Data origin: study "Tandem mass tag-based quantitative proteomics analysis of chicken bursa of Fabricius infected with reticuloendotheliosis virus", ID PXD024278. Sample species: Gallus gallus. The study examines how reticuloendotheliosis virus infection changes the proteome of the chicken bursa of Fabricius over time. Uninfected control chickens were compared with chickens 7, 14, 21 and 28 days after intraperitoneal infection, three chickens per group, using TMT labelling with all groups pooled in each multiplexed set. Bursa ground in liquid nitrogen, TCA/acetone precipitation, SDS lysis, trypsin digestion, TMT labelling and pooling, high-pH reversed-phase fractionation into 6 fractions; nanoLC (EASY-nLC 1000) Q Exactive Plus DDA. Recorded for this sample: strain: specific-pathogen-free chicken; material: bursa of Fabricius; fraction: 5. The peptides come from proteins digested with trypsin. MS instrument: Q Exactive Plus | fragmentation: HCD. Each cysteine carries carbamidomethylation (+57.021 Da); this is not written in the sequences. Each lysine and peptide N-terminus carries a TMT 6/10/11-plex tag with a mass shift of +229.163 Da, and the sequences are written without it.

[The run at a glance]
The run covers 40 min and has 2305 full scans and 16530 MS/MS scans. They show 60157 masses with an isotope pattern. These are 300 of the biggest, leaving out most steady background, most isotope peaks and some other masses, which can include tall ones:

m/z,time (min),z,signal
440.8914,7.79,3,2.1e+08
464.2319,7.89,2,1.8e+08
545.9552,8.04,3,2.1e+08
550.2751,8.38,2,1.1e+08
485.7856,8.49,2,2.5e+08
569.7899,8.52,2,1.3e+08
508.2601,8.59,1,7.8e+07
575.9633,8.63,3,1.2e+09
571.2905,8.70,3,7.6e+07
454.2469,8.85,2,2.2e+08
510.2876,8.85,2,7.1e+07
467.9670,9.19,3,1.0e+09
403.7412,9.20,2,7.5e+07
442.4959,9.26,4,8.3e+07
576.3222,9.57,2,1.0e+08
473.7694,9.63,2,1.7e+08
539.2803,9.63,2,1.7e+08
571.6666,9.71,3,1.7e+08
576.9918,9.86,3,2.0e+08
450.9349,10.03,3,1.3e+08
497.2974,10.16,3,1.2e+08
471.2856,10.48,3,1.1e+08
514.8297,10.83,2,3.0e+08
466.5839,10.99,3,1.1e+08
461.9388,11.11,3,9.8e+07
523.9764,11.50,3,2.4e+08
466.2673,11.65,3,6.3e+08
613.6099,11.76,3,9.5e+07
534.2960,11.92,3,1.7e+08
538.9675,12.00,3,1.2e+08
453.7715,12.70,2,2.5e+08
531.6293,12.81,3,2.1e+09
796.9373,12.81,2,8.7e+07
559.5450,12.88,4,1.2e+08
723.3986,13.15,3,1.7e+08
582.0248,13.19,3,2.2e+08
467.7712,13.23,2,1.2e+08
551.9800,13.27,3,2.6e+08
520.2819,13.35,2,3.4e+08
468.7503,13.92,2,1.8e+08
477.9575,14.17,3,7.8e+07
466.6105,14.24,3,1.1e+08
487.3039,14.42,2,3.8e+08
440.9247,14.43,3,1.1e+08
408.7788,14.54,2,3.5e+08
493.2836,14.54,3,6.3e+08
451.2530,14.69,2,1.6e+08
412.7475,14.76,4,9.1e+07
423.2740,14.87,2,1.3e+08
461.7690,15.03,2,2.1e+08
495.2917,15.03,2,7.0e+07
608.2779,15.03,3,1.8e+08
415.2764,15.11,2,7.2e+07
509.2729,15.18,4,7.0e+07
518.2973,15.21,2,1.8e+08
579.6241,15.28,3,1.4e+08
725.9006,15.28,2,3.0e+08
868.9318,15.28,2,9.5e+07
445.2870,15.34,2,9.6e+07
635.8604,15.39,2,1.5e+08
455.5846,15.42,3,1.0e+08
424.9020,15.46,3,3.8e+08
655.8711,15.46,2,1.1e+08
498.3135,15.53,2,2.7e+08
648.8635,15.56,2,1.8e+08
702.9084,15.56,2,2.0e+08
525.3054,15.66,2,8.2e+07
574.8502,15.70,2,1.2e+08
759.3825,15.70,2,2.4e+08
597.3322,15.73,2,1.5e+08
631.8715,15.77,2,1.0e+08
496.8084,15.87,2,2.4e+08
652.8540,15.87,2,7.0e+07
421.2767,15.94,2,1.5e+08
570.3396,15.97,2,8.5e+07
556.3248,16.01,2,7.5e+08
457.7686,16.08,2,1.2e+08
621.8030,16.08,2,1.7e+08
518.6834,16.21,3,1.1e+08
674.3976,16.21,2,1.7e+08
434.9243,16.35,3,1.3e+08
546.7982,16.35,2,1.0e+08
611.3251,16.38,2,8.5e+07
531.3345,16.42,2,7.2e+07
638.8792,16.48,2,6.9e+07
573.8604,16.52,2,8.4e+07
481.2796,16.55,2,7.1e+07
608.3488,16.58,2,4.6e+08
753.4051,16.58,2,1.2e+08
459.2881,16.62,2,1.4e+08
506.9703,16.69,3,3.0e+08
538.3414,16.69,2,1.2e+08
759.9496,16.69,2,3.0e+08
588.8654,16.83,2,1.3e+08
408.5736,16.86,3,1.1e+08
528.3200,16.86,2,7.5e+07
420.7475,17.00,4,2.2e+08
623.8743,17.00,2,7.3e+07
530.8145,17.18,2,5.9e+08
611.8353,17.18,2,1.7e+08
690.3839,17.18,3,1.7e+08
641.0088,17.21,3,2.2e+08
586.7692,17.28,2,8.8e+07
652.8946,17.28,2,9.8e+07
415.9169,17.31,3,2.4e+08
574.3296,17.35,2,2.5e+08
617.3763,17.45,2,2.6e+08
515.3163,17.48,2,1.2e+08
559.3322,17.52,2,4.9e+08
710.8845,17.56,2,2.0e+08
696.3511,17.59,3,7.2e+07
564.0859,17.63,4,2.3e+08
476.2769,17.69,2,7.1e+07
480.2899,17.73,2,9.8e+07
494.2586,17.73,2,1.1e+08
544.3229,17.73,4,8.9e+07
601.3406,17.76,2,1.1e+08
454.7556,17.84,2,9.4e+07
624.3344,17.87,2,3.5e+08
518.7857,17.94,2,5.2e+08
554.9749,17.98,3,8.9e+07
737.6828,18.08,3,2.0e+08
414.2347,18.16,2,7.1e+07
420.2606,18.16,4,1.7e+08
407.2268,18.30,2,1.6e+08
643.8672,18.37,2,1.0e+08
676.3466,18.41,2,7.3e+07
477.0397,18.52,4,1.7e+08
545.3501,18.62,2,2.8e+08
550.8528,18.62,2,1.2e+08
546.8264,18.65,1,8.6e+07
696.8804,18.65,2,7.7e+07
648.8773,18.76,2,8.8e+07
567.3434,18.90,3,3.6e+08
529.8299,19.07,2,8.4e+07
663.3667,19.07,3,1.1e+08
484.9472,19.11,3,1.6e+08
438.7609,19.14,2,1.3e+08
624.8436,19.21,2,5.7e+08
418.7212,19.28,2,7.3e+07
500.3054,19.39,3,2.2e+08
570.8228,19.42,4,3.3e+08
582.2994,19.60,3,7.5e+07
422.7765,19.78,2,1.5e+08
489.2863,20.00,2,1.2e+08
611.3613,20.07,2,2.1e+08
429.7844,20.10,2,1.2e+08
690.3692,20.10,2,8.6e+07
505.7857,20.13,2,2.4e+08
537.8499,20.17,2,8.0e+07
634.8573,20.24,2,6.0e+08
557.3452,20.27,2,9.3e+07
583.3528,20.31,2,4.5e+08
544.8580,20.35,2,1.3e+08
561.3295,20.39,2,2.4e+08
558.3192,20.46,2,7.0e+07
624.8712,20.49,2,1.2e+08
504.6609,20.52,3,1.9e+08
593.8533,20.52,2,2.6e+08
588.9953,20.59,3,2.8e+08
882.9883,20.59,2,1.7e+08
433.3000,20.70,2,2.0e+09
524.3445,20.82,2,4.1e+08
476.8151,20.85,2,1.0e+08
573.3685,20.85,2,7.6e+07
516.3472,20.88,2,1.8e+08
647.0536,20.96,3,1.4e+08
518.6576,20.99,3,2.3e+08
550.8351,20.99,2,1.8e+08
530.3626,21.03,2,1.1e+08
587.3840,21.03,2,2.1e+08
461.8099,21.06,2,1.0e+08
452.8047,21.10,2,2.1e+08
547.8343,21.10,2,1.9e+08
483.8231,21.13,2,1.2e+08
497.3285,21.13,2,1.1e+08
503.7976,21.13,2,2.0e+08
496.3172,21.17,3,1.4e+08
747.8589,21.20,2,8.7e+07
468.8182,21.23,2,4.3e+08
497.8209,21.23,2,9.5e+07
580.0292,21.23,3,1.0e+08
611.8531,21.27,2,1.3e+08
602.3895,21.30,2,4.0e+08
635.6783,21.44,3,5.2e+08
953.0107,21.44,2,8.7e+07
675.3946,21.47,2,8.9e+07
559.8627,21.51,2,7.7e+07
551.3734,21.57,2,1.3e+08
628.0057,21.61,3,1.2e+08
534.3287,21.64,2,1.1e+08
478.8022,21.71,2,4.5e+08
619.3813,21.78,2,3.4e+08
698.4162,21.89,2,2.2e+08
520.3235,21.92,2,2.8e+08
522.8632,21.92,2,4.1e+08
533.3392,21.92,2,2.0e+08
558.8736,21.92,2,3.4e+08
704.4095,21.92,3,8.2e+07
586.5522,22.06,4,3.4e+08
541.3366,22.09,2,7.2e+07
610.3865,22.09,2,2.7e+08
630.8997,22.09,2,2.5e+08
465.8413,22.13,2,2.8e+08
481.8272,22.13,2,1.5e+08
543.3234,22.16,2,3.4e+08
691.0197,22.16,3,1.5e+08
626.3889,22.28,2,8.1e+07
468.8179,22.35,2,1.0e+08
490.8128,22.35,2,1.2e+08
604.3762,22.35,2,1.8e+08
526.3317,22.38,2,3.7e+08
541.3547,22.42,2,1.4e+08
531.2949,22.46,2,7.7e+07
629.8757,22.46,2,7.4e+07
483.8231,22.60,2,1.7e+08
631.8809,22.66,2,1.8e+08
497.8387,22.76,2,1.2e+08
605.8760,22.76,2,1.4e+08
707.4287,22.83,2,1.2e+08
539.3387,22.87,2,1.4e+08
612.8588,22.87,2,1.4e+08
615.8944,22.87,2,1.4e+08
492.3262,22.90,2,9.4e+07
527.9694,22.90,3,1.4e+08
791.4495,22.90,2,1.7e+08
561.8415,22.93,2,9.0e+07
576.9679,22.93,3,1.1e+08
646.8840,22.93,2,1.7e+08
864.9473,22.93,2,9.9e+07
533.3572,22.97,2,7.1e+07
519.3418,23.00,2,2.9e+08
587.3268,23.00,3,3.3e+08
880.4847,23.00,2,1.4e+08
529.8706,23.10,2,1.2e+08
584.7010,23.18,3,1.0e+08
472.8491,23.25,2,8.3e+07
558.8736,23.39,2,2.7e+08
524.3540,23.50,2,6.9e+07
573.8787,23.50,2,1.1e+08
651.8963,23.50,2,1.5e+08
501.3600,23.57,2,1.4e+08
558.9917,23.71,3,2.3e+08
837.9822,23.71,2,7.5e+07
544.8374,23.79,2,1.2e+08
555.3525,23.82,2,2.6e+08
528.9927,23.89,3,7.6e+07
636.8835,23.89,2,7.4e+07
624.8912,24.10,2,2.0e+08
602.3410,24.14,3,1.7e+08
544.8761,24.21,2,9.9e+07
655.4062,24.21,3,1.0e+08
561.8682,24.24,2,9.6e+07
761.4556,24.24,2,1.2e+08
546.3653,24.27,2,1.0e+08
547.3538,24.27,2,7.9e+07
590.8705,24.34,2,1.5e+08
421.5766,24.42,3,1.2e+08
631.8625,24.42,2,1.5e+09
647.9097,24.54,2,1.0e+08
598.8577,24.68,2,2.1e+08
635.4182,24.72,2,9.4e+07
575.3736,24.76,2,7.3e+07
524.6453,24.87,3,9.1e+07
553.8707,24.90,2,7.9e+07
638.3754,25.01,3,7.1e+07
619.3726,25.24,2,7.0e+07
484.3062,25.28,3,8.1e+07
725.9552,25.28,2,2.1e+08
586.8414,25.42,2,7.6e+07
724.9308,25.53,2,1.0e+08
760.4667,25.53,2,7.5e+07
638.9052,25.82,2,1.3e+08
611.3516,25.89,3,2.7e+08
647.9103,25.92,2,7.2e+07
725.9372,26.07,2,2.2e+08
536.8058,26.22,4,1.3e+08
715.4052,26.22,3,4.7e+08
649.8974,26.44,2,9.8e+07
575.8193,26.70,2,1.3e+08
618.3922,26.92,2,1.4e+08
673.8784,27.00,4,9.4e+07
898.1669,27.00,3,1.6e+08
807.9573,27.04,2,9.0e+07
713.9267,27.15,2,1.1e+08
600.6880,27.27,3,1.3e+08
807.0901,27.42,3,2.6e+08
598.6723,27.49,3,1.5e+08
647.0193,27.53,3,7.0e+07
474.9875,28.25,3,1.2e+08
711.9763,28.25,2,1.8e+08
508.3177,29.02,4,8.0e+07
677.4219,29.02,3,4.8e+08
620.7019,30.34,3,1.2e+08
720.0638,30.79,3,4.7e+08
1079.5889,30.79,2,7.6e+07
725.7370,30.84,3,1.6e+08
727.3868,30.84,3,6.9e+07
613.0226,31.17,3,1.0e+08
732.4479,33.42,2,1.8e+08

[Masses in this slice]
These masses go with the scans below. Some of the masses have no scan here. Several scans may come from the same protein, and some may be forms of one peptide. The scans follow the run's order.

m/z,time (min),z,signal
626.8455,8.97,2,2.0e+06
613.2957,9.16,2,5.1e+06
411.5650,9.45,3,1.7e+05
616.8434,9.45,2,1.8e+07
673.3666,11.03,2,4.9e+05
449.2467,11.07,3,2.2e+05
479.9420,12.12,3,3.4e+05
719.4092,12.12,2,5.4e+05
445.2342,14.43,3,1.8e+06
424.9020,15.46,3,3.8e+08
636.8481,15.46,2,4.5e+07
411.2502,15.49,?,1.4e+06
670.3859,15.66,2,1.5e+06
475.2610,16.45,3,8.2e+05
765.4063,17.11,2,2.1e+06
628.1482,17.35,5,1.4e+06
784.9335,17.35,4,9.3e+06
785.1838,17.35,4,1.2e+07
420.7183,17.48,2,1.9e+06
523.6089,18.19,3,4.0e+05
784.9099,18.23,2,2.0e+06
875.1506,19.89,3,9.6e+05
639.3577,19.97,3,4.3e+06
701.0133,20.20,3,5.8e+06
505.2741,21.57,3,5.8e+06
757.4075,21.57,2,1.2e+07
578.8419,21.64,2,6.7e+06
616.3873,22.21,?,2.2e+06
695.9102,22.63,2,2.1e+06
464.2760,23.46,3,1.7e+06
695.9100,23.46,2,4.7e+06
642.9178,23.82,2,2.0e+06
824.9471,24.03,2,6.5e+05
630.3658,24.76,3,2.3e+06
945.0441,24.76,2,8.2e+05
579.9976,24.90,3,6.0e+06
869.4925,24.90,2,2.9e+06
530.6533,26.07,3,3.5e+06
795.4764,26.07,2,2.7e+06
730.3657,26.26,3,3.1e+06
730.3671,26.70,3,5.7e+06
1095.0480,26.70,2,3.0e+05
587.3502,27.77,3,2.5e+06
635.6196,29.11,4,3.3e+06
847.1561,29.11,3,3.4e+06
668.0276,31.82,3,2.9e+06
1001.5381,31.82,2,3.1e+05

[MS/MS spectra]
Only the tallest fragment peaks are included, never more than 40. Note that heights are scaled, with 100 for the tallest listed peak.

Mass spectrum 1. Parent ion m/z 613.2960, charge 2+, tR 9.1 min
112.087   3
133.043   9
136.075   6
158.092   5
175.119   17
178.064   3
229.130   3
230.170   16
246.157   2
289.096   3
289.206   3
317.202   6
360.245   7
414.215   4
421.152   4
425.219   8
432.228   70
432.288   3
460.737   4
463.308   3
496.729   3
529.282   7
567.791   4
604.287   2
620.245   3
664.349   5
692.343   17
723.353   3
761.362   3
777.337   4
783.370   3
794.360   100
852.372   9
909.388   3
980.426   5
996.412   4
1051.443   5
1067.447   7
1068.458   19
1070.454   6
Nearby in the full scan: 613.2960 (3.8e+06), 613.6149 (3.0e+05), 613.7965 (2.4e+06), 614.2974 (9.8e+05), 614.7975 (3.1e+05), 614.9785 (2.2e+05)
Marked peaks: {"imm(R-17)": 112.087, "imm(C(cam))": 133.043, "imm(Y)": 136.075, "y1-17": 158.092, "y1": 175.119, "y2-17": 229.130, "intact tag": 230.170, "y2": 246.157, "int(CQ)": 289.096, "a1": 289.206, "b1": 317.202, "b2-18": 414.215, "int(PYC)": 421.152, "b2": 432.228, "b3": 529.282, "prec-18^2+": 604.287, "int(PYCQA)": 620.245, "a4": 664.349, "b4": 692.343, "y6-17": 777.337, "y6": 794.360, "b5": 852.372, "y7": 909.388, "b6": 980.426}
Match: SDPYCQAR
Estimated probability: 0.99
From: Bis(monoacylglycero)phosphate synthase CLN5 (CLN5, A0A8V0X8Q2)

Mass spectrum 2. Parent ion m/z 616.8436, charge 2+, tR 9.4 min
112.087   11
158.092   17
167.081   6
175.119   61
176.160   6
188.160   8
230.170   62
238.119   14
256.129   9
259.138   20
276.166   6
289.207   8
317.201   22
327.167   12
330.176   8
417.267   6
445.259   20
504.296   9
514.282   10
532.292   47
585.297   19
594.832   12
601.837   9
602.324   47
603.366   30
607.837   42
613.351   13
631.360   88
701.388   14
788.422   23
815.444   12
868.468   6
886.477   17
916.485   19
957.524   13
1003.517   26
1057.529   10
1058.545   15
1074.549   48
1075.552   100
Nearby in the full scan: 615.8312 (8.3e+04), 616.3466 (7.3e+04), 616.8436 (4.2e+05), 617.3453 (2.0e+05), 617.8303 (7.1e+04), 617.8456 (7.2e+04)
Marked peaks: {"imm(R-17)": 112.087, "y1-17": 158.092, "y1": 175.119, "intact tag": 230.170, "int(PSA-18)": 238.119, "int(PSA)": 256.129, "y2-17": 259.138, "y2": 276.166, "a1": 289.207, "b1": 317.201, "int(PSAA)": 327.167, "y3-17": 330.176, "a2": 417.267, "b2": 445.259, "a3": 504.296, "b3-18": 514.282, "b3": 532.292, "y6-17": 585.297, "y6": 602.324, "a4": 603.366, "prec-18^2+": 607.837, "b4-18": 613.351, "b4": 631.360, "y7": 701.388, "y8": 788.422, "b6": 815.444, "b7-18": 868.468, "b7": 886.477, "y9": 916.485, "b8": 957.524}
Match: SQSVPSAATR
Estimated probability: 0.99
From: Tensin-1 (TNS1, Q04205)

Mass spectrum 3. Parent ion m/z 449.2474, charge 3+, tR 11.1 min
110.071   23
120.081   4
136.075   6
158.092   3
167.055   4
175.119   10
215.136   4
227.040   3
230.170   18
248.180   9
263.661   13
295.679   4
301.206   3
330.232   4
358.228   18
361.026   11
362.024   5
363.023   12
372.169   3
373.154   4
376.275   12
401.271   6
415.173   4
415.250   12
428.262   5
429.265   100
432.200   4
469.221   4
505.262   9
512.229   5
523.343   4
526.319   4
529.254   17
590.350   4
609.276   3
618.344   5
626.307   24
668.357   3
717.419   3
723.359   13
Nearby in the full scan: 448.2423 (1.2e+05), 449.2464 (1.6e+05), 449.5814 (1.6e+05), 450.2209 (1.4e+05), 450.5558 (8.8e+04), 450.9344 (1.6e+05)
Marked peaks: {"y1-17": 158.092, "y1": 175.119, "intact tag": 230.170, "a1": 330.232, "b1": 358.228, "a2": 401.271, "y3-17": 415.173, "b2": 429.265, "y3": 432.200, "y4-17": 512.229, "b3": 526.319, "y4": 529.254, "y5-17": 609.276, "y5": 626.307, "y6": 723.359}
Match: QAPPPPPPCR
Estimated probability: 0.99
From: Actin nucleation-promoting factor WASL (WASL, E1BTH9)

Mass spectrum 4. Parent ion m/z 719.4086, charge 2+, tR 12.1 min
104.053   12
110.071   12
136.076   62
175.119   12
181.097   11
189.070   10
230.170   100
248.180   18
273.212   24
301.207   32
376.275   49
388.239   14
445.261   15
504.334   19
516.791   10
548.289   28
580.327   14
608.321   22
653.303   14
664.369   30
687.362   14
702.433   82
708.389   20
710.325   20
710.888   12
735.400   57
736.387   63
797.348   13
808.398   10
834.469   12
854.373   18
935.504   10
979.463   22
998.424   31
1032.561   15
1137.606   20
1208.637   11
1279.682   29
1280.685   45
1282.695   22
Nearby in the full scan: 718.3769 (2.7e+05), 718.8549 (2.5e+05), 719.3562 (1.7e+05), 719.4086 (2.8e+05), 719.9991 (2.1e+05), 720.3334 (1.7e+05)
Marked peaks: {"imm(Y)": 136.076, "intact tag": 230.170, "a1": 273.212, "b1": 301.207, "y1": 376.275, "b2": 388.239, "b3": 445.261, "y2": 504.334, "y7-18^2+": 516.791, "a4": 580.327, "b4": 608.321, "y4": 702.433, "a5": 708.389, "prec-17^2+": 710.888, "b5": 736.387, "y7-18": 1032.561, "y8": 1137.606}
Match: ASGYQPTQK
Estimated probability: 0.99
From: Heparin binding growth factor (HDGF, A0A8V1AE27)

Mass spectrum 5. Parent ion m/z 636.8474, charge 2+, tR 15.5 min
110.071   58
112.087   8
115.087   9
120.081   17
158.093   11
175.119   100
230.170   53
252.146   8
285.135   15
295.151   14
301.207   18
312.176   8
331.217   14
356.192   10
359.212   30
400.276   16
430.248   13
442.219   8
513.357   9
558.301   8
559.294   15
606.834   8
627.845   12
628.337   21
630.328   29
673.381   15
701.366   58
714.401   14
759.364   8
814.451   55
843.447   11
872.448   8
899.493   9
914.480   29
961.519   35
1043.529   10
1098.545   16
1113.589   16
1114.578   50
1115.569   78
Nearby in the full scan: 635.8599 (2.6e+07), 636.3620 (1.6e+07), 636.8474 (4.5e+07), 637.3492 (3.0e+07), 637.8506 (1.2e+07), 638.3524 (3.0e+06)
Marked peaks: {"imm(H)": 110.071, "imm(R-17)": 112.087, "imm(F)": 120.081, "y1-17": 158.093, "y1": 175.119, "intact tag": 230.170, "int(FH)": 285.135, "y2-17": 295.151, "y2": 312.176, "a1": 331.217, "b1": 359.212, "b2": 430.248, "y3-17": 442.219, "b3": 559.294, "prec-18^2+": 627.845, "prec-17^2+": 628.337, "b4": 630.328, "b5": 701.366, "y6": 714.401, "b6": 814.451, "y7": 843.447, "y8": 914.480, "b7": 961.519}
Match: EAEAAIFHR
Estimated probability: 0.99
From: a variant or close relative of Pyruvate kinase PKM (PKM, P00548)

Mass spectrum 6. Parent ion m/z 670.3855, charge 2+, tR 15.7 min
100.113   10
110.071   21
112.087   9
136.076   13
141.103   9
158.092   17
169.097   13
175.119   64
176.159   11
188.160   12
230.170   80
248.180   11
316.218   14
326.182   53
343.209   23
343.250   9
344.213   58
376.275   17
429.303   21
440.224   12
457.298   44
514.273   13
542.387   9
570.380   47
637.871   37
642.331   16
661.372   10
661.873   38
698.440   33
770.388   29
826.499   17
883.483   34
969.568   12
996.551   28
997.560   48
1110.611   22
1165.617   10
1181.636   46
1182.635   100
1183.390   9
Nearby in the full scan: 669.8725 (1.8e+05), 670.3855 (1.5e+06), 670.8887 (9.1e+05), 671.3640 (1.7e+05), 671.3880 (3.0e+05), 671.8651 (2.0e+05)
Marked peaks: {"imm(R-17)": 112.087, "int(PA-28)": 141.103, "y1-17": 158.092, "int(PA)": 169.097, "y1": 175.119, "intact tag": 230.170, "a1": 316.218, "y3-17": 326.182, "y3": 343.209, "b1": 344.213, "a2": 429.303, "y4-17": 440.224, "b2": 457.298, "y5": 514.273, "a3": 542.387, "b3": 570.380, "y6": 642.331, "prec-17^2+": 661.873, "b4": 698.440, "y7": 770.388, "b5": 826.499, "y8": 883.483, "a7": 969.568, "y9": 996.551, "b7": 997.560}
Match: NLLQQGNPAR
Estimated probability: 0.99
From: Serine/threonine-protein kinase ULK3 (ULK3, Q5ZJH6)

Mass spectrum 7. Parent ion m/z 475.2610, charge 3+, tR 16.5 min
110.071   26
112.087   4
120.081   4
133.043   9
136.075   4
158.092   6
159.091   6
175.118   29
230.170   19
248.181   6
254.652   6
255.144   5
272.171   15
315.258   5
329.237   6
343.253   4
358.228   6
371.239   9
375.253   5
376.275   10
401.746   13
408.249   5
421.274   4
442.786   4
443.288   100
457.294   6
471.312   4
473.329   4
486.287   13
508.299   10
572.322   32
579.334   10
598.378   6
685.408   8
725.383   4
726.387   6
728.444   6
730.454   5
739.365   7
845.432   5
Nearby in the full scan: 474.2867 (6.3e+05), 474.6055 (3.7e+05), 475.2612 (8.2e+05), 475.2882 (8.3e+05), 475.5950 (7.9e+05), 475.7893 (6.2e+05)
Marked peaks: {"imm(H)": 110.071, "imm(R-17)": 112.087, "imm(C(cam))": 133.043, "y1-17": 158.092, "y1": 175.118, "intact tag": 230.170, "y4^2+": 254.652, "y2-17": 255.144, "y2": 272.171, "b1": 329.237, "y3": 371.239, "b2": 457.294, "y4": 508.299, "b3": 572.322, "y5": 579.334, "b4": 685.408, "y6": 739.365, "b5": 845.432}
Match: VQDLCAHVPR
Estimated probability: 0.99
From: Taxilin alpha (TXLNA, A0A3Q3B2W9)

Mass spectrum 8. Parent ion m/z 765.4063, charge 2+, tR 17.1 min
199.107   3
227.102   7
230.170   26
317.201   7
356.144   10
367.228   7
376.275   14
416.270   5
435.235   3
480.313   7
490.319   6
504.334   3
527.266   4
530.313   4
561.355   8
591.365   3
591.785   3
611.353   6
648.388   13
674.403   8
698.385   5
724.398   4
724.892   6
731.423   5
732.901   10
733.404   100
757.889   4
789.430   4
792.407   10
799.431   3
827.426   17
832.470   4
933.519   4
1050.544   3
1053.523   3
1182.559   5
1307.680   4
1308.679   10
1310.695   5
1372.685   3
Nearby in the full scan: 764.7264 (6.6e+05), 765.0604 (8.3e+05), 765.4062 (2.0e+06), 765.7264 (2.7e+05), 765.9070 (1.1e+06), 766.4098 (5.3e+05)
Marked peaks: {"intact tag": 230.170, "b1": 317.201, "y1": 376.275, "b2": 416.270, "y2": 490.319, "b3": 530.313, "y3": 591.365, "y4-64": 674.403, "prec-64^2+": 733.404, "y5-64": 789.430, "b5": 792.407, "y7-64": 1050.544}
Match: SVNFDM(ox)TNK
Estimated probability: 0.90
From: Programmed cell death 6-interacting protein (PDCD6IP, Q5ZJ70)

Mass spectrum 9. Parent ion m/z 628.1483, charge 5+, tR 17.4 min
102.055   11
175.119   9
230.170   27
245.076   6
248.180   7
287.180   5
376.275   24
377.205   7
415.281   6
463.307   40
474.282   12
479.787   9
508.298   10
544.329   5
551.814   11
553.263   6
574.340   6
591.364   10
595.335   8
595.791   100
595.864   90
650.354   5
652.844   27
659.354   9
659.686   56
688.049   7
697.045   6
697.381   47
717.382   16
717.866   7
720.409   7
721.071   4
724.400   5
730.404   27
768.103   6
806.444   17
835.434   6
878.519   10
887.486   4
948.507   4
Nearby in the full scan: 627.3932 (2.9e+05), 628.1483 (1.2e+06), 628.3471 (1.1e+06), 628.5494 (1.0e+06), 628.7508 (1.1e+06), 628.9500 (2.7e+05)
Marked peaks: {"imm(E)": 102.055, "intact tag": 230.170, "int(DE)": 245.076, "y3-18^2+": 287.180, "y1": 376.275, "y2": 463.307, "b5^2+": 479.787, "b6^2+": 508.298, "int(EGK)": 544.329, "b7^2+": 551.814, "y3-17": 574.340, "y3": 591.364, "b8^2+": 595.335, "b9^2+": 652.844, "b13^3+": 659.686, "b14^3+": 697.381, "y4": 720.409, "b15^3+": 730.404, "b16^3+": 768.103, "b17^3+": 806.444, "y5": 835.434, "y6": 948.507}
Match: KGNAEGSSDEEGKLVIDEQSK
Estimated probability: 0.99
From: Heparin binding growth factor (HDGF, A0A8V1AE27)

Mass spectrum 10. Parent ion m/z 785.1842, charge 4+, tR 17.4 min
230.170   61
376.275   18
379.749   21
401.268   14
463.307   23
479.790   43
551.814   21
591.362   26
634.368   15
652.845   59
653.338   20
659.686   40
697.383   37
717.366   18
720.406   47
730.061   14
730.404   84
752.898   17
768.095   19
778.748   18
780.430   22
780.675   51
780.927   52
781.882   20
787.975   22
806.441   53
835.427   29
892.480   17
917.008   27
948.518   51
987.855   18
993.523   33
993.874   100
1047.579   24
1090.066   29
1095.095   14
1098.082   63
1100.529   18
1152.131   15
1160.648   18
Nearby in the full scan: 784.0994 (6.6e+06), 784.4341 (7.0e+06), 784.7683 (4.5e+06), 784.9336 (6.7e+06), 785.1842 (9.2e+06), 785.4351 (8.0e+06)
Marked peaks: {"intact tag": 230.170, "y1": 376.275, "b3^2+": 379.749, "y2": 463.307, "b5^2+": 479.790, "b7^2+": 551.814, "y3": 591.362, "b9^2+": 652.845, "b13^3+": 659.686, "b14^3+": 697.383, "b10^2+": 717.366, "y4": 720.406, "b15^3+": 730.404, "b16^3+": 768.095, "prec-18^4+": 780.430, "prec-17^4+": 780.675, "prec-17^4+ iso1": 780.927, "b11^2+": 781.882, "y10^2+": 787.975, "b17^3+": 806.441, "y5": 835.427, "y12^2+": 917.008, "y6": 948.518, "y7": 1047.579, "y16^2+": 1090.066, "b15^2+": 1095.095}
Match: KGNAEGSSDEEGKLVIDEQSK via the M+1 peak
Estimated probability: 0.99
From: Heparin binding growth factor (HDGF, A0A8V1AE27)

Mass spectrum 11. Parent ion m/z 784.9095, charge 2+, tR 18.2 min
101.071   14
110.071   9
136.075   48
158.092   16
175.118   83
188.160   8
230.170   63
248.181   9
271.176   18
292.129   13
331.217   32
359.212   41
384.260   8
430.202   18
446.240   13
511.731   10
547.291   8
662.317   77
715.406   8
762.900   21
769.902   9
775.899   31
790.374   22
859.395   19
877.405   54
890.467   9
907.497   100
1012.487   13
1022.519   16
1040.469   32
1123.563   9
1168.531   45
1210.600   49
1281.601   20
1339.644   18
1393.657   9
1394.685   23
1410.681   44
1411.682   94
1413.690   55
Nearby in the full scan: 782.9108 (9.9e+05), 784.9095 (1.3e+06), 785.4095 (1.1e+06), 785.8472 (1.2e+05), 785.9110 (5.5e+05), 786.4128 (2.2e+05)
Marked peaks: {"imm(Q)": 101.071, "imm(Y)": 136.075, "y1-17": 158.092, "y1": 175.118, "intact tag": 230.170, "y2-17": 271.176, "int(YQ)": 292.129, "a1": 331.217, "b1": 359.212, "y3-17": 384.260, "b2": 446.240, "b3": 547.291, "b4": 662.317, "prec-18^2+": 775.899, "b5": 790.374, "b6-18": 859.395, "b6": 877.405, "y7-17": 890.467, "y7": 907.497, "y8": 1022.519, "b7": 1040.469, "y9": 1123.563, "b8": 1168.531, "y10": 1210.600, "b9": 1281.601, "b10": 1394.685}
Match: ESTDQSYQLLR
Estimated probability: 0.99
From: F-box protein 21 (FBXO21, A0A8V0X7T4)

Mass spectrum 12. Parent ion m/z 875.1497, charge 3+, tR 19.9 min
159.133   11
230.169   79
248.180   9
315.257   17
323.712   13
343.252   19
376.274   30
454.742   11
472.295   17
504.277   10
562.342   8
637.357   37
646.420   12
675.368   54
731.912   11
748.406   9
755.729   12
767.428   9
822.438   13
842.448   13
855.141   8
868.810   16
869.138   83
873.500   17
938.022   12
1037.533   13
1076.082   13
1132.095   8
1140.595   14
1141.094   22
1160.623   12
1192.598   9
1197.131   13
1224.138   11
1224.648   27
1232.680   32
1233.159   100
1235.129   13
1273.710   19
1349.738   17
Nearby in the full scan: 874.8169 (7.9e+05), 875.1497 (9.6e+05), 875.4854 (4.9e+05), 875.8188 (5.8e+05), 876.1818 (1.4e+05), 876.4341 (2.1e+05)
Marked peaks: {"intact tag": 230.169, "a1": 315.257, "y3^2+": 323.712, "b1": 343.252, "y1": 376.274, "b2": 472.295, "y9^2+": 637.357, "y3": 646.420, "b7^2+": 675.368, "b8^2+": 731.912, "b4": 748.406, "b9^2+": 767.428, "prec-18^3+": 868.810, "prec-17^3+": 869.138, "y11^2+": 873.500, "y12^2+": 938.022, "b14-17^2+": 1037.533, "y14^2+": 1076.082, "y15-17^2+": 1132.095, "y15^2+": 1140.595, "y15^2+ iso1": 1141.094, "y8": 1160.623, "y9": 1273.710, "b7": 1349.738}
Match: IEFEEKDIAANEENRK via the M+1 peak
Estimated probability: 0.99
From: SH3 domain-binding glutamic acid-rich-like protein 1 (SH3BGRL, A0A8V0Z2K4)

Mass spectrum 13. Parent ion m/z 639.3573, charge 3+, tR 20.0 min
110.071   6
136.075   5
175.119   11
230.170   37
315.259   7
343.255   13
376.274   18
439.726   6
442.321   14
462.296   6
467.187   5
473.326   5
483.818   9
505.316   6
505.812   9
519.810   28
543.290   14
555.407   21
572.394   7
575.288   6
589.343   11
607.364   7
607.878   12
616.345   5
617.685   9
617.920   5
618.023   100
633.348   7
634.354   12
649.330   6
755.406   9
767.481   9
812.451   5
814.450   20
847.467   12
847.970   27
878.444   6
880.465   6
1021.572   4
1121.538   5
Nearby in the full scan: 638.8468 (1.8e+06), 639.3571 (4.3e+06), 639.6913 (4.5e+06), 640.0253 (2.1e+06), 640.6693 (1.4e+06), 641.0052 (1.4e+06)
Marked peaks: {"intact tag": 230.170, "a1": 315.259, "b1": 343.255, "y1": 376.274, "y5^2+": 439.726, "b2": 442.321, "b6^2+": 462.296, "y2": 505.316, "b7^2+": 519.810, "y7-64^2+": 543.290, "b3": 555.407, "y7^2+": 575.288, "y3-18": 616.345, "prec-64^3+": 618.023, "prec-18^3+": 633.348, "y3": 634.354, "b5": 767.481, "y5-64": 814.450, "y5": 878.444, "b7-17": 1021.572}
Match: LVIPDRDPM(ox)EEK
Estimated probability: 0.99
From: Tensin-1 (TNS1, Q04205)

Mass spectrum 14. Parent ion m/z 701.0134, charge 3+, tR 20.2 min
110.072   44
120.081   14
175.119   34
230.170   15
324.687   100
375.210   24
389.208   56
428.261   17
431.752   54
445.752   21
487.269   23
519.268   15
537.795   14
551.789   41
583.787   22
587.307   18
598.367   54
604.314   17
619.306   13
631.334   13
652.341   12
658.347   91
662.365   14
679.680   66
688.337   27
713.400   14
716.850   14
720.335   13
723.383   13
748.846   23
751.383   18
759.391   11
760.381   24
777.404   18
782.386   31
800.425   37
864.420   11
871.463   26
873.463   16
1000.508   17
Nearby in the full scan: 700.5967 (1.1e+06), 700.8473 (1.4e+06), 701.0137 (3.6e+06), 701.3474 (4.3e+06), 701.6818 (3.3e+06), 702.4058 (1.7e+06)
Marked peaks: {"imm(F)": 120.081, "y1": 175.119, "intact tag": 230.170, "b3^2+": 324.687, "b4^2+": 389.208, "y4-64": 428.261, "b5^2+": 445.752, "b6^2+": 519.268, "b7^2+": 583.787, "y6-64": 598.367, "b8^2+": 619.306, "b3-17": 631.334, "y6": 662.365, "prec-64^3+": 679.680, "b10^2+": 720.335, "b11^2+": 748.846, "b4-18": 759.391, "b4-17": 760.381, "b4": 777.404, "y8-64": 800.425, "y8": 864.420, "y9-64": 871.463, "b5-17": 873.463, "y10-64": 1000.508}
Match: RFDEIM(ox)EASDGIM(ox)VAR
Estimated probability: 0.99
From: Pyruvate kinase PKM (PKM, P00548)

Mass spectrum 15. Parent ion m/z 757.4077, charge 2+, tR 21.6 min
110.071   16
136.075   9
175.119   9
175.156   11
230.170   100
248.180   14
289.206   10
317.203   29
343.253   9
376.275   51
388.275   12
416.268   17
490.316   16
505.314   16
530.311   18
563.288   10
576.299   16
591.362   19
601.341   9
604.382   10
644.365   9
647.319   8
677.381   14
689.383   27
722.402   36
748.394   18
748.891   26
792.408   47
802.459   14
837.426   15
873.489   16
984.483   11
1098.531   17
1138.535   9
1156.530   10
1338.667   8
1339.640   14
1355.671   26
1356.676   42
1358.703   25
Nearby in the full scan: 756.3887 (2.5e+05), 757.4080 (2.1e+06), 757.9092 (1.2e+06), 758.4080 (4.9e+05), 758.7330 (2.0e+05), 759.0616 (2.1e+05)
Relative to scan 8, the neutral mass is about 16.00 Da lighter. Recurring here: scan 8's b1, b2, b3, b5, y1, y2 and y3.
Marked peaks: {"intact tag": 230.170, "a1": 289.206, "b1": 317.203, "y1": 376.275, "a2": 388.275, "b2": 416.268, "y2": 490.316, "b3": 530.311, "y3": 591.362, "b4": 677.381, "y4": 722.402, "prec-18^2+": 748.394, "prec-17^2+": 748.891, "b5": 792.408, "y5": 837.426, "y6": 984.483, "y7": 1098.531, "b8": 1138.535}
Match: SVNFDMTNK
Estimated probability: 0.99
From: Programmed cell death 6-interacting protein (PDCD6IP, Q5ZJ70)

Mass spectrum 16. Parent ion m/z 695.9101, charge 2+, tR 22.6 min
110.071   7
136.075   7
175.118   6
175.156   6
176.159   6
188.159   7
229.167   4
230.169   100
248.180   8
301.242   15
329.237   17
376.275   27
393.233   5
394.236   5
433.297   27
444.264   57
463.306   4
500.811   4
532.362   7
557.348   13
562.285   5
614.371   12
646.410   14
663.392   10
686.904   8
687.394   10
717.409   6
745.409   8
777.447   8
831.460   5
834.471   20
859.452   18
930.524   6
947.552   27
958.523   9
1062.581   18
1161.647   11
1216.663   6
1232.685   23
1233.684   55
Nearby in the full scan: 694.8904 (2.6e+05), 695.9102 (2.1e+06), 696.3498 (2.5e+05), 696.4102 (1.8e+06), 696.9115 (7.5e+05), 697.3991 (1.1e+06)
Marked peaks: {"intact tag": 230.169, "a1": 301.242, "b1": 329.237, "y1": 376.275, "y2": 433.297, "b2": 444.264, "y3": 532.362, "b3": 557.348, "b4": 614.371, "y4": 646.410, "prec-18^2+": 686.904, "prec-17^2+": 687.394, "b5": 745.409, "y5": 777.447, "a6": 831.460, "y6": 834.471, "b6": 859.452, "y7-17": 930.524, "y7": 947.552, "b7": 958.523, "y8": 1062.581}
Match: VN(deam)LGMNVGK
Estimated probability: 0.99
From: Pyruvate kinase PKM (PKM, P00548)

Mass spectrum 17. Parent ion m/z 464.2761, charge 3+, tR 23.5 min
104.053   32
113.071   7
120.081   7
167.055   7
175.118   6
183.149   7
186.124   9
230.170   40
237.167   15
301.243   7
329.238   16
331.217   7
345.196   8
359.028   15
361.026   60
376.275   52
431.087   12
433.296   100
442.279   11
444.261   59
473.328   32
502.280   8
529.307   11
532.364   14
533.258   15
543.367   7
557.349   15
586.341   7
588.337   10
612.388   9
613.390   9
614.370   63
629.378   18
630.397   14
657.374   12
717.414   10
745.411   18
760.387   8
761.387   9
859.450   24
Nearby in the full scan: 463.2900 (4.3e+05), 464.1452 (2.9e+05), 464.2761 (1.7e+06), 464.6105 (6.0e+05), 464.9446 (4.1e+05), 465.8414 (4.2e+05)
Same neutral mass as scan 16, at another charge. Shared peaks include that scan's b2, b3, b4, b5, b6, y1, y2 and y3.
Marked peaks: {"imm(M)": 104.053, "intact tag": 230.170, "a1": 301.243, "b1": 329.238, "y1": 376.275, "y2": 433.296, "b2": 444.261, "y3": 532.364, "b3": 557.349, "b4": 614.370, "y4-17": 629.378, "a5": 717.414, "b5": 745.411, "b6": 859.450}
Match: VN(deam)LGMNVGK
Estimated probability: 0.99
From: Pyruvate kinase PKM (PKM, P00548)

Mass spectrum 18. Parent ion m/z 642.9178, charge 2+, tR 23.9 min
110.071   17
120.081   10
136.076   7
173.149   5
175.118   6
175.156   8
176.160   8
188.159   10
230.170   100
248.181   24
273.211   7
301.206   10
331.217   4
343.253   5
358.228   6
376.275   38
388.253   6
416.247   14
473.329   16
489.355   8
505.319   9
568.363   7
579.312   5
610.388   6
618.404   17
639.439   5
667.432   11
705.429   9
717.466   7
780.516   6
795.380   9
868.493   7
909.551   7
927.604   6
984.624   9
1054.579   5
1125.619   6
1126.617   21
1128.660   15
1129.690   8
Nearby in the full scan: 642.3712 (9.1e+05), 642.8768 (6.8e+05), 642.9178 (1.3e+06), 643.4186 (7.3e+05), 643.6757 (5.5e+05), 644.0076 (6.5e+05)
Marked peaks: {"intact tag": 230.170, "a1": 273.211, "b1": 301.206, "b2": 358.228, "y1": 376.275, "y2": 505.319, "b4": 568.363, "y3": 618.404, "a5": 639.439, "b5": 667.432, "y4": 717.466, "b6": 780.516, "b7": 909.551, "y6": 927.604, "y7": 984.624}
Match: AGPLVIEK
Estimated probability: 0.99
From: Phosphatidylinositol 4,5-bisphosphate 3-kinase catalytic subunit gamma isoform (PIK3CG, A0A8V0XVL2)

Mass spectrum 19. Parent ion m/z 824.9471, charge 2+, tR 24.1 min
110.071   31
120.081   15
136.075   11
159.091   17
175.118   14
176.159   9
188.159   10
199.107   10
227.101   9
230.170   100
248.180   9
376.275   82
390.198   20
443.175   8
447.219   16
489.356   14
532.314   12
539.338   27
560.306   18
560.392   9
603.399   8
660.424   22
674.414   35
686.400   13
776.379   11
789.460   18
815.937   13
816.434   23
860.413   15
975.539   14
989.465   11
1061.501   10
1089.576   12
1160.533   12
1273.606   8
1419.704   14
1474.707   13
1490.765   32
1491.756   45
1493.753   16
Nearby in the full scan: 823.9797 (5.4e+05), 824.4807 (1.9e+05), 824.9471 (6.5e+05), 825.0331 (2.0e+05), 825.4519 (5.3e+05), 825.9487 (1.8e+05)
Marked peaks: {"imm(W)": 159.091, "intact tag": 230.170, "y1": 376.275, "b1": 390.198, "b2": 447.219, "y2": 489.356, "a3": 532.314, "b3": 560.306, "y3": 603.399, "y4": 660.424, "y5": 789.460, "prec-18^2+": 815.937, "prec-17^2+": 816.434, "b5": 860.413, "y6": 975.539, "b6": 989.465, "y7": 1089.576, "b8": 1160.533, "b9": 1273.606}
Match: CGINWEGNLK
Estimated probability: 0.99
From: Sugar phosphate phosphatase (CCDC170, A0A8V0XT60)

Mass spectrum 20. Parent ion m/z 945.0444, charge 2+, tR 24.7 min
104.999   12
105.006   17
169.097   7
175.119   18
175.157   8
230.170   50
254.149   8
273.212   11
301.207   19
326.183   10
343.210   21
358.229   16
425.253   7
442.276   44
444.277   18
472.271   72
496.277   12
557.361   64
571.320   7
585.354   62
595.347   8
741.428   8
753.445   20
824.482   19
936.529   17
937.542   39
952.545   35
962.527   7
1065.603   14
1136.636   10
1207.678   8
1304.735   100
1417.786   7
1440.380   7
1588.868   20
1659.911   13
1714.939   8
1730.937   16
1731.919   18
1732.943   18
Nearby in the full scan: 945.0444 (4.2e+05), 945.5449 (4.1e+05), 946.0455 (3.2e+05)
Marked peaks: {"int(PA)": 169.097, "y1": 175.119, "intact tag": 230.170, "int(PVG)": 254.149, "a1": 273.212, "b1": 301.207, "y3-17": 326.183, "y3": 343.210, "b2": 358.229, "y4-17": 425.253, "y4": 442.276, "a3": 444.277, "b3": 472.271, "int(PVGLE)": 496.277, "a4": 557.361, "y5": 571.320, "b4": 585.354, "int(PVGLEV)": 595.347, "y7": 741.428, "b6": 753.445, "b7": 824.482, "prec-17^2+": 936.529, "y9": 937.542, "b8": 952.545, "y10": 1065.603, "y11": 1136.636, "y12": 1207.678, "y13": 1304.735, "y16": 1588.868}
Match: AGNLPAAQPVGLEVPAR
Estimated probability: 0.99
From: Tensin-1 (TNS1, Q04205)

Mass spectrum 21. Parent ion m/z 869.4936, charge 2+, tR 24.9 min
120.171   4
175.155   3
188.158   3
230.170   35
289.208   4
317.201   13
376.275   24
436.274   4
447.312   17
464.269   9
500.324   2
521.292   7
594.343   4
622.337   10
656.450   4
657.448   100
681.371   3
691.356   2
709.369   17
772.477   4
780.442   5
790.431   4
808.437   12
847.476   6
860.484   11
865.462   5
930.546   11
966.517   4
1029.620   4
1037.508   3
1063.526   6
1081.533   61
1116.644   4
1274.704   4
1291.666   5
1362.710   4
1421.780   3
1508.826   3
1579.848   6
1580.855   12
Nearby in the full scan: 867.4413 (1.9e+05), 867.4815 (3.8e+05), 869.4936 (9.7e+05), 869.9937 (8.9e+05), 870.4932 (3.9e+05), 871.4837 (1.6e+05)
Marked peaks: {"intact tag": 230.170, "a1": 289.208, "b1": 317.201, "y1": 376.275, "a2": 436.274, "y2": 447.312, "b2": 464.269, "b3": 521.292, "a4": 594.343, "b4": 622.337, "y4": 657.448, "a5": 681.371, "b5-18": 691.356, "b5": 709.369, "y5": 772.477, "a6": 780.442, "b6-18": 790.431, "b6": 808.437, "prec-18^2+": 860.484, "b7": 865.462, "y7": 930.546, "b8": 966.517, "y8": 1029.620, "b9-18": 1063.526, "b9": 1081.533, "y9": 1116.644, "y11": 1274.704, "b11": 1291.666, "b12": 1362.710, "y12": 1421.780}
Match: SFGTSVGTDPLAK
Estimated probability: 0.99
From: Tensin-1 (TNS1, Q04205)

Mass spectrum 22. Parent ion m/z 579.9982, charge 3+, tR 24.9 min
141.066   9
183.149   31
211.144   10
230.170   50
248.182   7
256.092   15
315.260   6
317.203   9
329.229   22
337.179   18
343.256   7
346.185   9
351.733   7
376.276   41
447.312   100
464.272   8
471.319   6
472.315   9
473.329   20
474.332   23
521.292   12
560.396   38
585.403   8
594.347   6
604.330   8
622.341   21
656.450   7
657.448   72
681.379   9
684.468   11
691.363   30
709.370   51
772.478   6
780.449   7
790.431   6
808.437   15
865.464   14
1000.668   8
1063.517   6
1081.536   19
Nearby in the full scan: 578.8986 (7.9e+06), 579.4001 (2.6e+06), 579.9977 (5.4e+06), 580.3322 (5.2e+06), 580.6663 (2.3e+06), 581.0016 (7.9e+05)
Same neutral mass as scan 21, at another charge and at about the same time. Recurring here: scan 21's b5, b6, b7, b9, y1, y2, y4 and y5.
Marked peaks: {"int(PL-28)": 183.149, "int(PL)": 211.144, "intact tag": 230.170, "b1": 317.203, "y4^2+": 329.229, "y1": 376.276, "y2": 447.312, "b2": 464.272, "b3": 521.292, "y3": 560.396, "a4": 594.347, "b4-18": 604.330, "b4": 622.341, "y4": 657.448, "a5": 681.379, "b5-18": 691.363, "b5": 709.370, "y5": 772.478, "a6": 780.449, "b6-18": 790.431, "b6": 808.437, "b7": 865.464, "b9-18": 1063.517, "b9": 1081.536}
Match: SFGTSVGTDPLAK
Estimated probability: 0.99
From: Tensin-1 (TNS1, Q04205)

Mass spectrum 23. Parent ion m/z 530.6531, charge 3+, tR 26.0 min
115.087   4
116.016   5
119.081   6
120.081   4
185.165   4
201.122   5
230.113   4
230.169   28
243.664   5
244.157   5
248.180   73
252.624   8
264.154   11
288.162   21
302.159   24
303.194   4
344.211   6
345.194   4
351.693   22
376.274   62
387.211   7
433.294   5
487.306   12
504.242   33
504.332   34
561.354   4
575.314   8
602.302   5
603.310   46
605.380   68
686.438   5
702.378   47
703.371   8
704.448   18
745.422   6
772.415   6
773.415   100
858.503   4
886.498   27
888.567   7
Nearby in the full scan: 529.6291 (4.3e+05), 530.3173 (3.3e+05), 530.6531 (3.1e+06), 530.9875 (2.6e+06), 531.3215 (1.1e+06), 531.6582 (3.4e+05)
Marked peaks: {"int(VT)": 201.122, "int(TQ)": 230.113, "intact tag": 230.169, "y2-17^2+": 244.157, "y3^2+": 303.194, "b1": 344.211, "y1": 376.274, "y2-17": 487.306, "b2": 504.242, "y2": 504.332, "a3": 575.314, "b3": 603.310, "y3": 605.380, "y4-18": 686.438, "b4": 702.378, "y4": 704.448, "a5": 745.422, "b5": 773.415, "a6": 858.503, "b6": 886.498, "y6": 888.567}
Match: NCVVALVTQK
Estimated probability: 0.99
From: Exosome complex component RRP4 (EXOSC2, A0A1L1RZU7)

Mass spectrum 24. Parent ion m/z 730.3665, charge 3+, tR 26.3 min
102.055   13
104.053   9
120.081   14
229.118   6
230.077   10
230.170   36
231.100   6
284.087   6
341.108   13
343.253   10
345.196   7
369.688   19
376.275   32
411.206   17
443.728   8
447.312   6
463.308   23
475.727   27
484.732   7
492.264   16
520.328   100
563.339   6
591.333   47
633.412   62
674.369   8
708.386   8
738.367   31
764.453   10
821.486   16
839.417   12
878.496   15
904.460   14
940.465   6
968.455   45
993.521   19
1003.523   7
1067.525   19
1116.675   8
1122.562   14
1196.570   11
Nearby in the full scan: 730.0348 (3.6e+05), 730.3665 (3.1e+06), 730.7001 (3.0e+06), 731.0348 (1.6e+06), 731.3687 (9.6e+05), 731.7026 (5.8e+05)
Marked peaks: {"imm(E)": 102.055, "imm(M)": 104.053, "imm(F)": 120.081, "int(EV)": 229.118, "int(N(deam)GG)": 230.077, "intact tag": 230.170, "b1": 345.196, "y1": 376.275, "y2": 463.308, "b2": 492.264, "y3": 520.328, "a3": 563.339, "b3": 591.333, "y4": 633.412, "b4-64": 674.369, "b4": 738.367, "y5": 764.453, "b5": 839.417, "y7": 878.496, "b6-64": 904.460, "a6": 940.465, "b6": 968.455, "y8": 993.521, "b7-64": 1003.523, "b7": 1067.525, "y9": 1122.562, "b8": 1196.570}
Match: DFVM(ox)TEVEN(deam)GGMLGSK
Estimated probability: 0.99
From: Pyruvate kinase PKM (PKM, P00548)

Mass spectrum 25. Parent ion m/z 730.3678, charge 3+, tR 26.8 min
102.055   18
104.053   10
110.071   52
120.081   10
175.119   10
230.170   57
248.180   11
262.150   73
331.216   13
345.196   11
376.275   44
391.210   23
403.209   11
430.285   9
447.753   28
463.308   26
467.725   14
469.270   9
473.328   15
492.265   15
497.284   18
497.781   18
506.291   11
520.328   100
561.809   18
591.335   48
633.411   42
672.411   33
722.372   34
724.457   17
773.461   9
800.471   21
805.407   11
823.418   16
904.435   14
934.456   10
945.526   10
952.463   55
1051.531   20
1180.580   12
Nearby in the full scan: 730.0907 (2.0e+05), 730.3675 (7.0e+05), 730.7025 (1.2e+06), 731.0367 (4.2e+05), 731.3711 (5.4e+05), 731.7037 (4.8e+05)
Same precursor as scan 24. A modification may sit on another residue here, which would move the fragments between the two sites. Shared peaks include scan 24's b1, b2, b3, y1, y2, y3 and y4.
Marked peaks: {"imm(E)": 102.055, "imm(M)": 104.053, "imm(F)": 120.081, "intact tag": 230.170, "b1": 345.196, "y1": 376.275, "y7^2+": 447.753, "y2": 463.308, "b2": 492.265, "y3": 520.328, "b3": 591.335, "y4": 633.411, "b4": 722.372, "b5-18": 805.407, "b5": 823.418, "b6-18": 934.456, "b6": 952.463, "b7": 1051.531, "b8": 1180.580}
Match: DFVMTEVEN(deam)GGM(ox)LGSK
Estimated probability: 0.90
From: Pyruvate kinase PKM (PKM, P00548)

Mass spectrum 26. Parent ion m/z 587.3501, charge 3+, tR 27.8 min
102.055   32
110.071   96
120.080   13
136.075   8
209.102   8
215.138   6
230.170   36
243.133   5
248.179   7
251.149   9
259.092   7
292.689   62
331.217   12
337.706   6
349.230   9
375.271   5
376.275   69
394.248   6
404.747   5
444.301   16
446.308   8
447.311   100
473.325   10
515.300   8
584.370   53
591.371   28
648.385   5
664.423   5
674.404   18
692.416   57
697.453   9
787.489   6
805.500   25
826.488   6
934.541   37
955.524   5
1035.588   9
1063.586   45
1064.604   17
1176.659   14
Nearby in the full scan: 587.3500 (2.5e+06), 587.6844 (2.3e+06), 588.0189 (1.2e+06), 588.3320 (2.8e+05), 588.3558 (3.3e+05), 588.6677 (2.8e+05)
Marked peaks: {"imm(E)": 102.055, "imm(H)": 110.071, "imm(F)": 120.080, "int(HA)": 209.102, "int(TL)": 215.138, "intact tag": 230.170, "int(LE)": 243.133, "int(LH)": 251.149, "int(EE)": 259.092, "y3^2+": 292.689, "b1": 331.217, "y4^2+": 349.230, "y1": 376.275, "y5-18^2+": 404.747, "b2": 444.301, "y2": 447.311, "y3": 584.370, "b3": 591.371, "a4": 664.423, "b4-18": 674.404, "b4": 692.416, "y4": 697.453, "b5-18": 787.489, "b5": 805.500, "y5": 826.488, "b6": 934.541, "a7": 1035.588, "b7": 1063.586, "b8": 1176.659}
Match: TLFTLEELHAK
Estimated probability: 0.99
From: Unconventional myosin-Id (MYO1D, A0A8V0ZQP1)

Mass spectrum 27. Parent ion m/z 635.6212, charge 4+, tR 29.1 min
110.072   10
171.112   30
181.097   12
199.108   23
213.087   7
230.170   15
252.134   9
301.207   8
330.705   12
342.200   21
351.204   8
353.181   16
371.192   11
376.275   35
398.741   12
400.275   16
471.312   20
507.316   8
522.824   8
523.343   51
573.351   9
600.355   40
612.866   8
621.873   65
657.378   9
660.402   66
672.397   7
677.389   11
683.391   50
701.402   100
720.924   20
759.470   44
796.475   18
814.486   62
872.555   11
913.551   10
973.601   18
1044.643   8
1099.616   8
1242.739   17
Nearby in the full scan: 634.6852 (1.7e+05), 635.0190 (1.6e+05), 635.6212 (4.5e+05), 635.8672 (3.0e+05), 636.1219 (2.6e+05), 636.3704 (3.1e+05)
Marked peaks: {"imm(H)": 110.072, "int(VA)": 171.112, "int(PT-18)": 181.097, "int(PT)": 199.108, "int(DP)": 213.087, "intact tag": 230.170, "b1": 301.207, "y3^2+": 330.705, "int(TPTA)": 371.192, "y1": 376.275, "b2": 400.275, "b3": 471.312, "y7^2+": 522.824, "y2": 523.343, "y8^2+": 573.351, "b4": 600.355, "y9-18^2+": 612.866, "y9^2+": 621.873, "y3": 660.402, "y10^2+": 672.397, "b5-18": 683.391, "b5": 701.402, "y11^2+": 720.924, "y4": 759.470, "b6-18": 796.475, "b6": 814.486, "y5": 872.555, "b7": 913.551, "y6": 973.601, "y7": 1044.643, "b9": 1099.616, "y9": 1242.739}
Match: AVAETLVADPTPTATIVHFK
Estimated probability: 0.99
From: Tensin-1 (TNS1, Q04205)

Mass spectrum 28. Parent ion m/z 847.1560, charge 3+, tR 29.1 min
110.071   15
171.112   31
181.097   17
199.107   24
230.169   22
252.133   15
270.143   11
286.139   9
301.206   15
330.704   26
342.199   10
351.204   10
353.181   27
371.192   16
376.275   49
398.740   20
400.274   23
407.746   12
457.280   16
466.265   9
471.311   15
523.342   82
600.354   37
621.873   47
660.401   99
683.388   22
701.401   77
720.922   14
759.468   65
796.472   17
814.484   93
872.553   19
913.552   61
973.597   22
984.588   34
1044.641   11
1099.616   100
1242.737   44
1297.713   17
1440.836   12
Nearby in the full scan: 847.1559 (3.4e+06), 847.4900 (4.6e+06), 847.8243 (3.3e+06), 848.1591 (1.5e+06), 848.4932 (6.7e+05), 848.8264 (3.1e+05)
Same neutral mass as scan 27, at another charge and at about the same time. The peaks in common include scan 27's y3^2+, y4, y5, y6, y7, y9, y9^2+ and y11^2+.
Marked peaks: {"imm(H)": 110.071, "int(VA)": 171.112, "int(PT-18)": 181.097, "int(PT)": 199.107, "intact tag": 230.169, "int(PTA-18)": 252.133, "int(PTA)": 270.143, "int(VAD)": 286.139, "b1": 301.206, "y3^2+": 330.704, "int(TPTA)": 371.192, "y1": 376.275, "b2": 400.274, "b3": 471.311, "y2": 523.342, "b4": 600.354, "y9^2+": 621.873, "y3": 660.401, "b5-18": 683.388, "b5": 701.401, "y11^2+": 720.922, "y4": 759.468, "b6-18": 796.472, "b6": 814.484, "y5": 872.553, "b7": 913.552, "y6": 973.597, "b8": 984.588, "y7": 1044.641, "b9": 1099.616, "y9": 1242.737, "b11": 1297.713, "y11": 1440.836}
Match: AVAETLVADPTPTATIVHFK
Estimated probability: 0.99
From: Tensin-1 (TNS1, Q04205)

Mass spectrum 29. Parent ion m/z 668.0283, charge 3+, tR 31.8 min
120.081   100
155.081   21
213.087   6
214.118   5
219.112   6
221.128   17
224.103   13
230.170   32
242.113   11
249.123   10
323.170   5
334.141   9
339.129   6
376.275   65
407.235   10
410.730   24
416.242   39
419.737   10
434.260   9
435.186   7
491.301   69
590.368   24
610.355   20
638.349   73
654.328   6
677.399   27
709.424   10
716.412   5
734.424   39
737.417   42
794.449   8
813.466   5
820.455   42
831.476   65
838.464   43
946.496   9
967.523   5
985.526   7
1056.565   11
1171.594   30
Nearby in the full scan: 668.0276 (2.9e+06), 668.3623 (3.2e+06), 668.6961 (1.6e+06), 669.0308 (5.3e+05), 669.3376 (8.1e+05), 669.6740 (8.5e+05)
Marked peaks: {"imm(F)": 120.081, "int(PG)": 155.081, "int(DP)": 213.087, "int(FA)": 219.112, "int(TF-28)": 221.128, "int(PGS-18)": 224.103, "intact tag": 230.170, "int(PGS)": 242.113, "int(TF)": 249.123, "int(FAD)": 334.141, "y1": 376.275, "y6-18^2+": 407.235, "y6^2+": 416.242, "b2": 434.260, "int(TFAD)": 435.186, "y2": 491.301, "y3": 590.368, "a4": 610.355, "b4": 638.349, "y4": 677.399, "a5": 709.424, "y5-18": 716.412, "y5": 734.424, "b5": 737.417, "y6-18": 813.466, "b6-18": 820.455, "y6": 831.476, "b6": 838.464, "y7": 946.496, "b7-18": 967.523, "b7": 985.526, "b8": 1056.565, "b9": 1171.594}
Match: GFGFVTFADPGSVDK
Estimated probability: 0.99
From: RNA-binding protein Musashi homolog 2 (MSI2, A0A8V1AIS2)

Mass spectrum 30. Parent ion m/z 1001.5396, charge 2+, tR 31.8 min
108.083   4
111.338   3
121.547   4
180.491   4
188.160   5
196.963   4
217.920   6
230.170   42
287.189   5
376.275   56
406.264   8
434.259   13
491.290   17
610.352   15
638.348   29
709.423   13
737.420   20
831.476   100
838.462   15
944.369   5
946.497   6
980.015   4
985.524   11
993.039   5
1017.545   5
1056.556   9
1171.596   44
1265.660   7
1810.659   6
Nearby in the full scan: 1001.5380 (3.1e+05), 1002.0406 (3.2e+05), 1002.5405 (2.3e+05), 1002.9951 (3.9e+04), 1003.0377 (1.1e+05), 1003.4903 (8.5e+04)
Same neutral mass as scan 29, in a different charge state and at about the same time. The peaks in common include that scan's b5, b6, b7, b8, b9, y1, y6 and y7.
Marked peaks: {"intact tag": 230.170, "b1": 287.189, "y1": 376.275, "a2": 406.264, "b2": 434.259, "b3": 491.290, "a4": 610.352, "b4": 638.348, "a5": 709.423, "b5": 737.420, "y6": 831.476, "b6": 838.462, "y7": 946.497, "b7": 985.524, "prec-17^2+": 993.039, "y8": 1017.545, "b8": 1056.556, "b9": 1171.596, "y10": 1265.660}
Match: GFGFVTFADPGSVDK
Estimated probability: 0.99
From: RNA-binding protein Musashi homolog 2 (MSI2, A0A8V1AIS2)

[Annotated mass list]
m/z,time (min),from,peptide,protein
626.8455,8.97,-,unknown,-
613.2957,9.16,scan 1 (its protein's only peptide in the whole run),SDPYCQAR,CLN5 (rests on one peptide)
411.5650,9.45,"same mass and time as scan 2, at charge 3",SQSVPSAATR,TNS1
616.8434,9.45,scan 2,SQSVPSAATR,TNS1
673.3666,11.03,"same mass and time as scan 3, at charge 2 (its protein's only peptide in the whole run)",QAPPPPPPCR,WASL (rests on one peptide)
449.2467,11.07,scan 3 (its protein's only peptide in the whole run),QAPPPPPPCR,WASL (rests on one peptide)
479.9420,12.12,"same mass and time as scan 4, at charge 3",ASGYQPTQK,HDGF
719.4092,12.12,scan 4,ASGYQPTQK,HDGF
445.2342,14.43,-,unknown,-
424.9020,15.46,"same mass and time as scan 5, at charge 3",EAEAAIFHR,a variant or close relative of PKM
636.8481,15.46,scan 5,EAEAAIFHR,a variant or close relative of PKM
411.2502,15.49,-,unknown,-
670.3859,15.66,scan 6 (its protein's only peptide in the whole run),NLLQQGNPAR,ULK3 (rests on one peptide)
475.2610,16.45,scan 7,VQDLCAHVPR,TXLNA
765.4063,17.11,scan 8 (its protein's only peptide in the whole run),SVNFDM(ox)TNK,PDCD6IP (rests on one peptide)
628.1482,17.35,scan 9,KGNAEGSSDEEGKLVIDEQSK,HDGF
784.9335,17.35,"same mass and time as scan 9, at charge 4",KGNAEGSSDEEGKLVIDEQSK,HDGF
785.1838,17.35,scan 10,KGNAEGSSDEEGKLVIDEQSK via the M+1 peak,HDGF
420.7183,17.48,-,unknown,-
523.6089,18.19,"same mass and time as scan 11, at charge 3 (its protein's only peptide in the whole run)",ESTDQSYQLLR,FBXO21 (rests on one peptide)
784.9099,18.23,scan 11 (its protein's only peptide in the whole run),ESTDQSYQLLR,FBXO21 (rests on one peptide)
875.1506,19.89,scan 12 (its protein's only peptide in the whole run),IEFEEKDIAANEENRK via the M+1 peak,SH3BGRL (rests on one peptide)
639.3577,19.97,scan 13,LVIPDRDPM(ox)EEK,TNS1
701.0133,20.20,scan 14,RFDEIM(ox)EASDGIM(ox)VAR,PKM
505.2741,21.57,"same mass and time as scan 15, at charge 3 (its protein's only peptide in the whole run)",SVNFDMTNK,PDCD6IP (rests on one peptide)
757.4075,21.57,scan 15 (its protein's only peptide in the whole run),SVNFDMTNK,PDCD6IP (rests on one peptide)
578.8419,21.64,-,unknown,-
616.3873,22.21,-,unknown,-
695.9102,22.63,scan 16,VN(deam)LGMNVGK,PKM
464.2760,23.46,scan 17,VN(deam)LGMNVGK,PKM
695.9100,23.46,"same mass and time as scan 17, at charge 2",VN(deam)LGMNVGK,PKM
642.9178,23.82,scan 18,AGPLVIEK,PIK3CG
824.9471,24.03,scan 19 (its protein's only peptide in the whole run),CGINWEGNLK,CCDC170 (rests on one peptide)
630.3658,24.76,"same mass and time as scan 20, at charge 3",AGNLPAAQPVGLEVPAR,TNS1
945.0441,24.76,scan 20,AGNLPAAQPVGLEVPAR,TNS1
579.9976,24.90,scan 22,SFGTSVGTDPLAK,TNS1
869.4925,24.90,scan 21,SFGTSVGTDPLAK,TNS1
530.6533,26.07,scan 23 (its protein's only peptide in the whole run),NCVVALVTQK,EXOSC2 (rests on one peptide)
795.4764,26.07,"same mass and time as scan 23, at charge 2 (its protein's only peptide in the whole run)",NCVVALVTQK,EXOSC2 (rests on one peptide)
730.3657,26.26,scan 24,DFVM(ox)TEVEN(deam)GGMLGSK,PKM
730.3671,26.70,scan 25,DFVMTEVEN(deam)GGM(ox)LGSK,PKM
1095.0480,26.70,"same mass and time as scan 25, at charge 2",DFVMTEVEN(deam)GGM(ox)LGSK,PKM
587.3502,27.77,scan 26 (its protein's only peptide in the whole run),TLFTLEELHAK,MYO1D (rests on one peptide)
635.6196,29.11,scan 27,AVAETLVADPTPTATIVHFK,TNS1
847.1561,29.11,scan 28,AVAETLVADPTPTATIVHFK,TNS1
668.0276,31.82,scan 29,GFGFVTFADPGSVDK,MSI2
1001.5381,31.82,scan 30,GFGFVTFADPGSVDK,MSI2

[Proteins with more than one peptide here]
- Scans 2, 13, 20, 21, 22, 27 and 28: 5 peptides of Tensin-1 (TNS1, Q04205). These scans cover residues 821-830, 862-874, 1130-1146, 1577-1588 and 1630-1649 of its 1744 residues.
- Scans 4, 9 and 10: 2 peptides of Heparin binding growth factor (HDGF, A0A8V1AE27). These scans cover residues 205-213 and 233-253 of its 340 residues.
- Scans 5, 14, 16, 17, 24 and 25: 4 peptides of Pyruvate kinase PKM (PKM, P00548) or of its close relatives.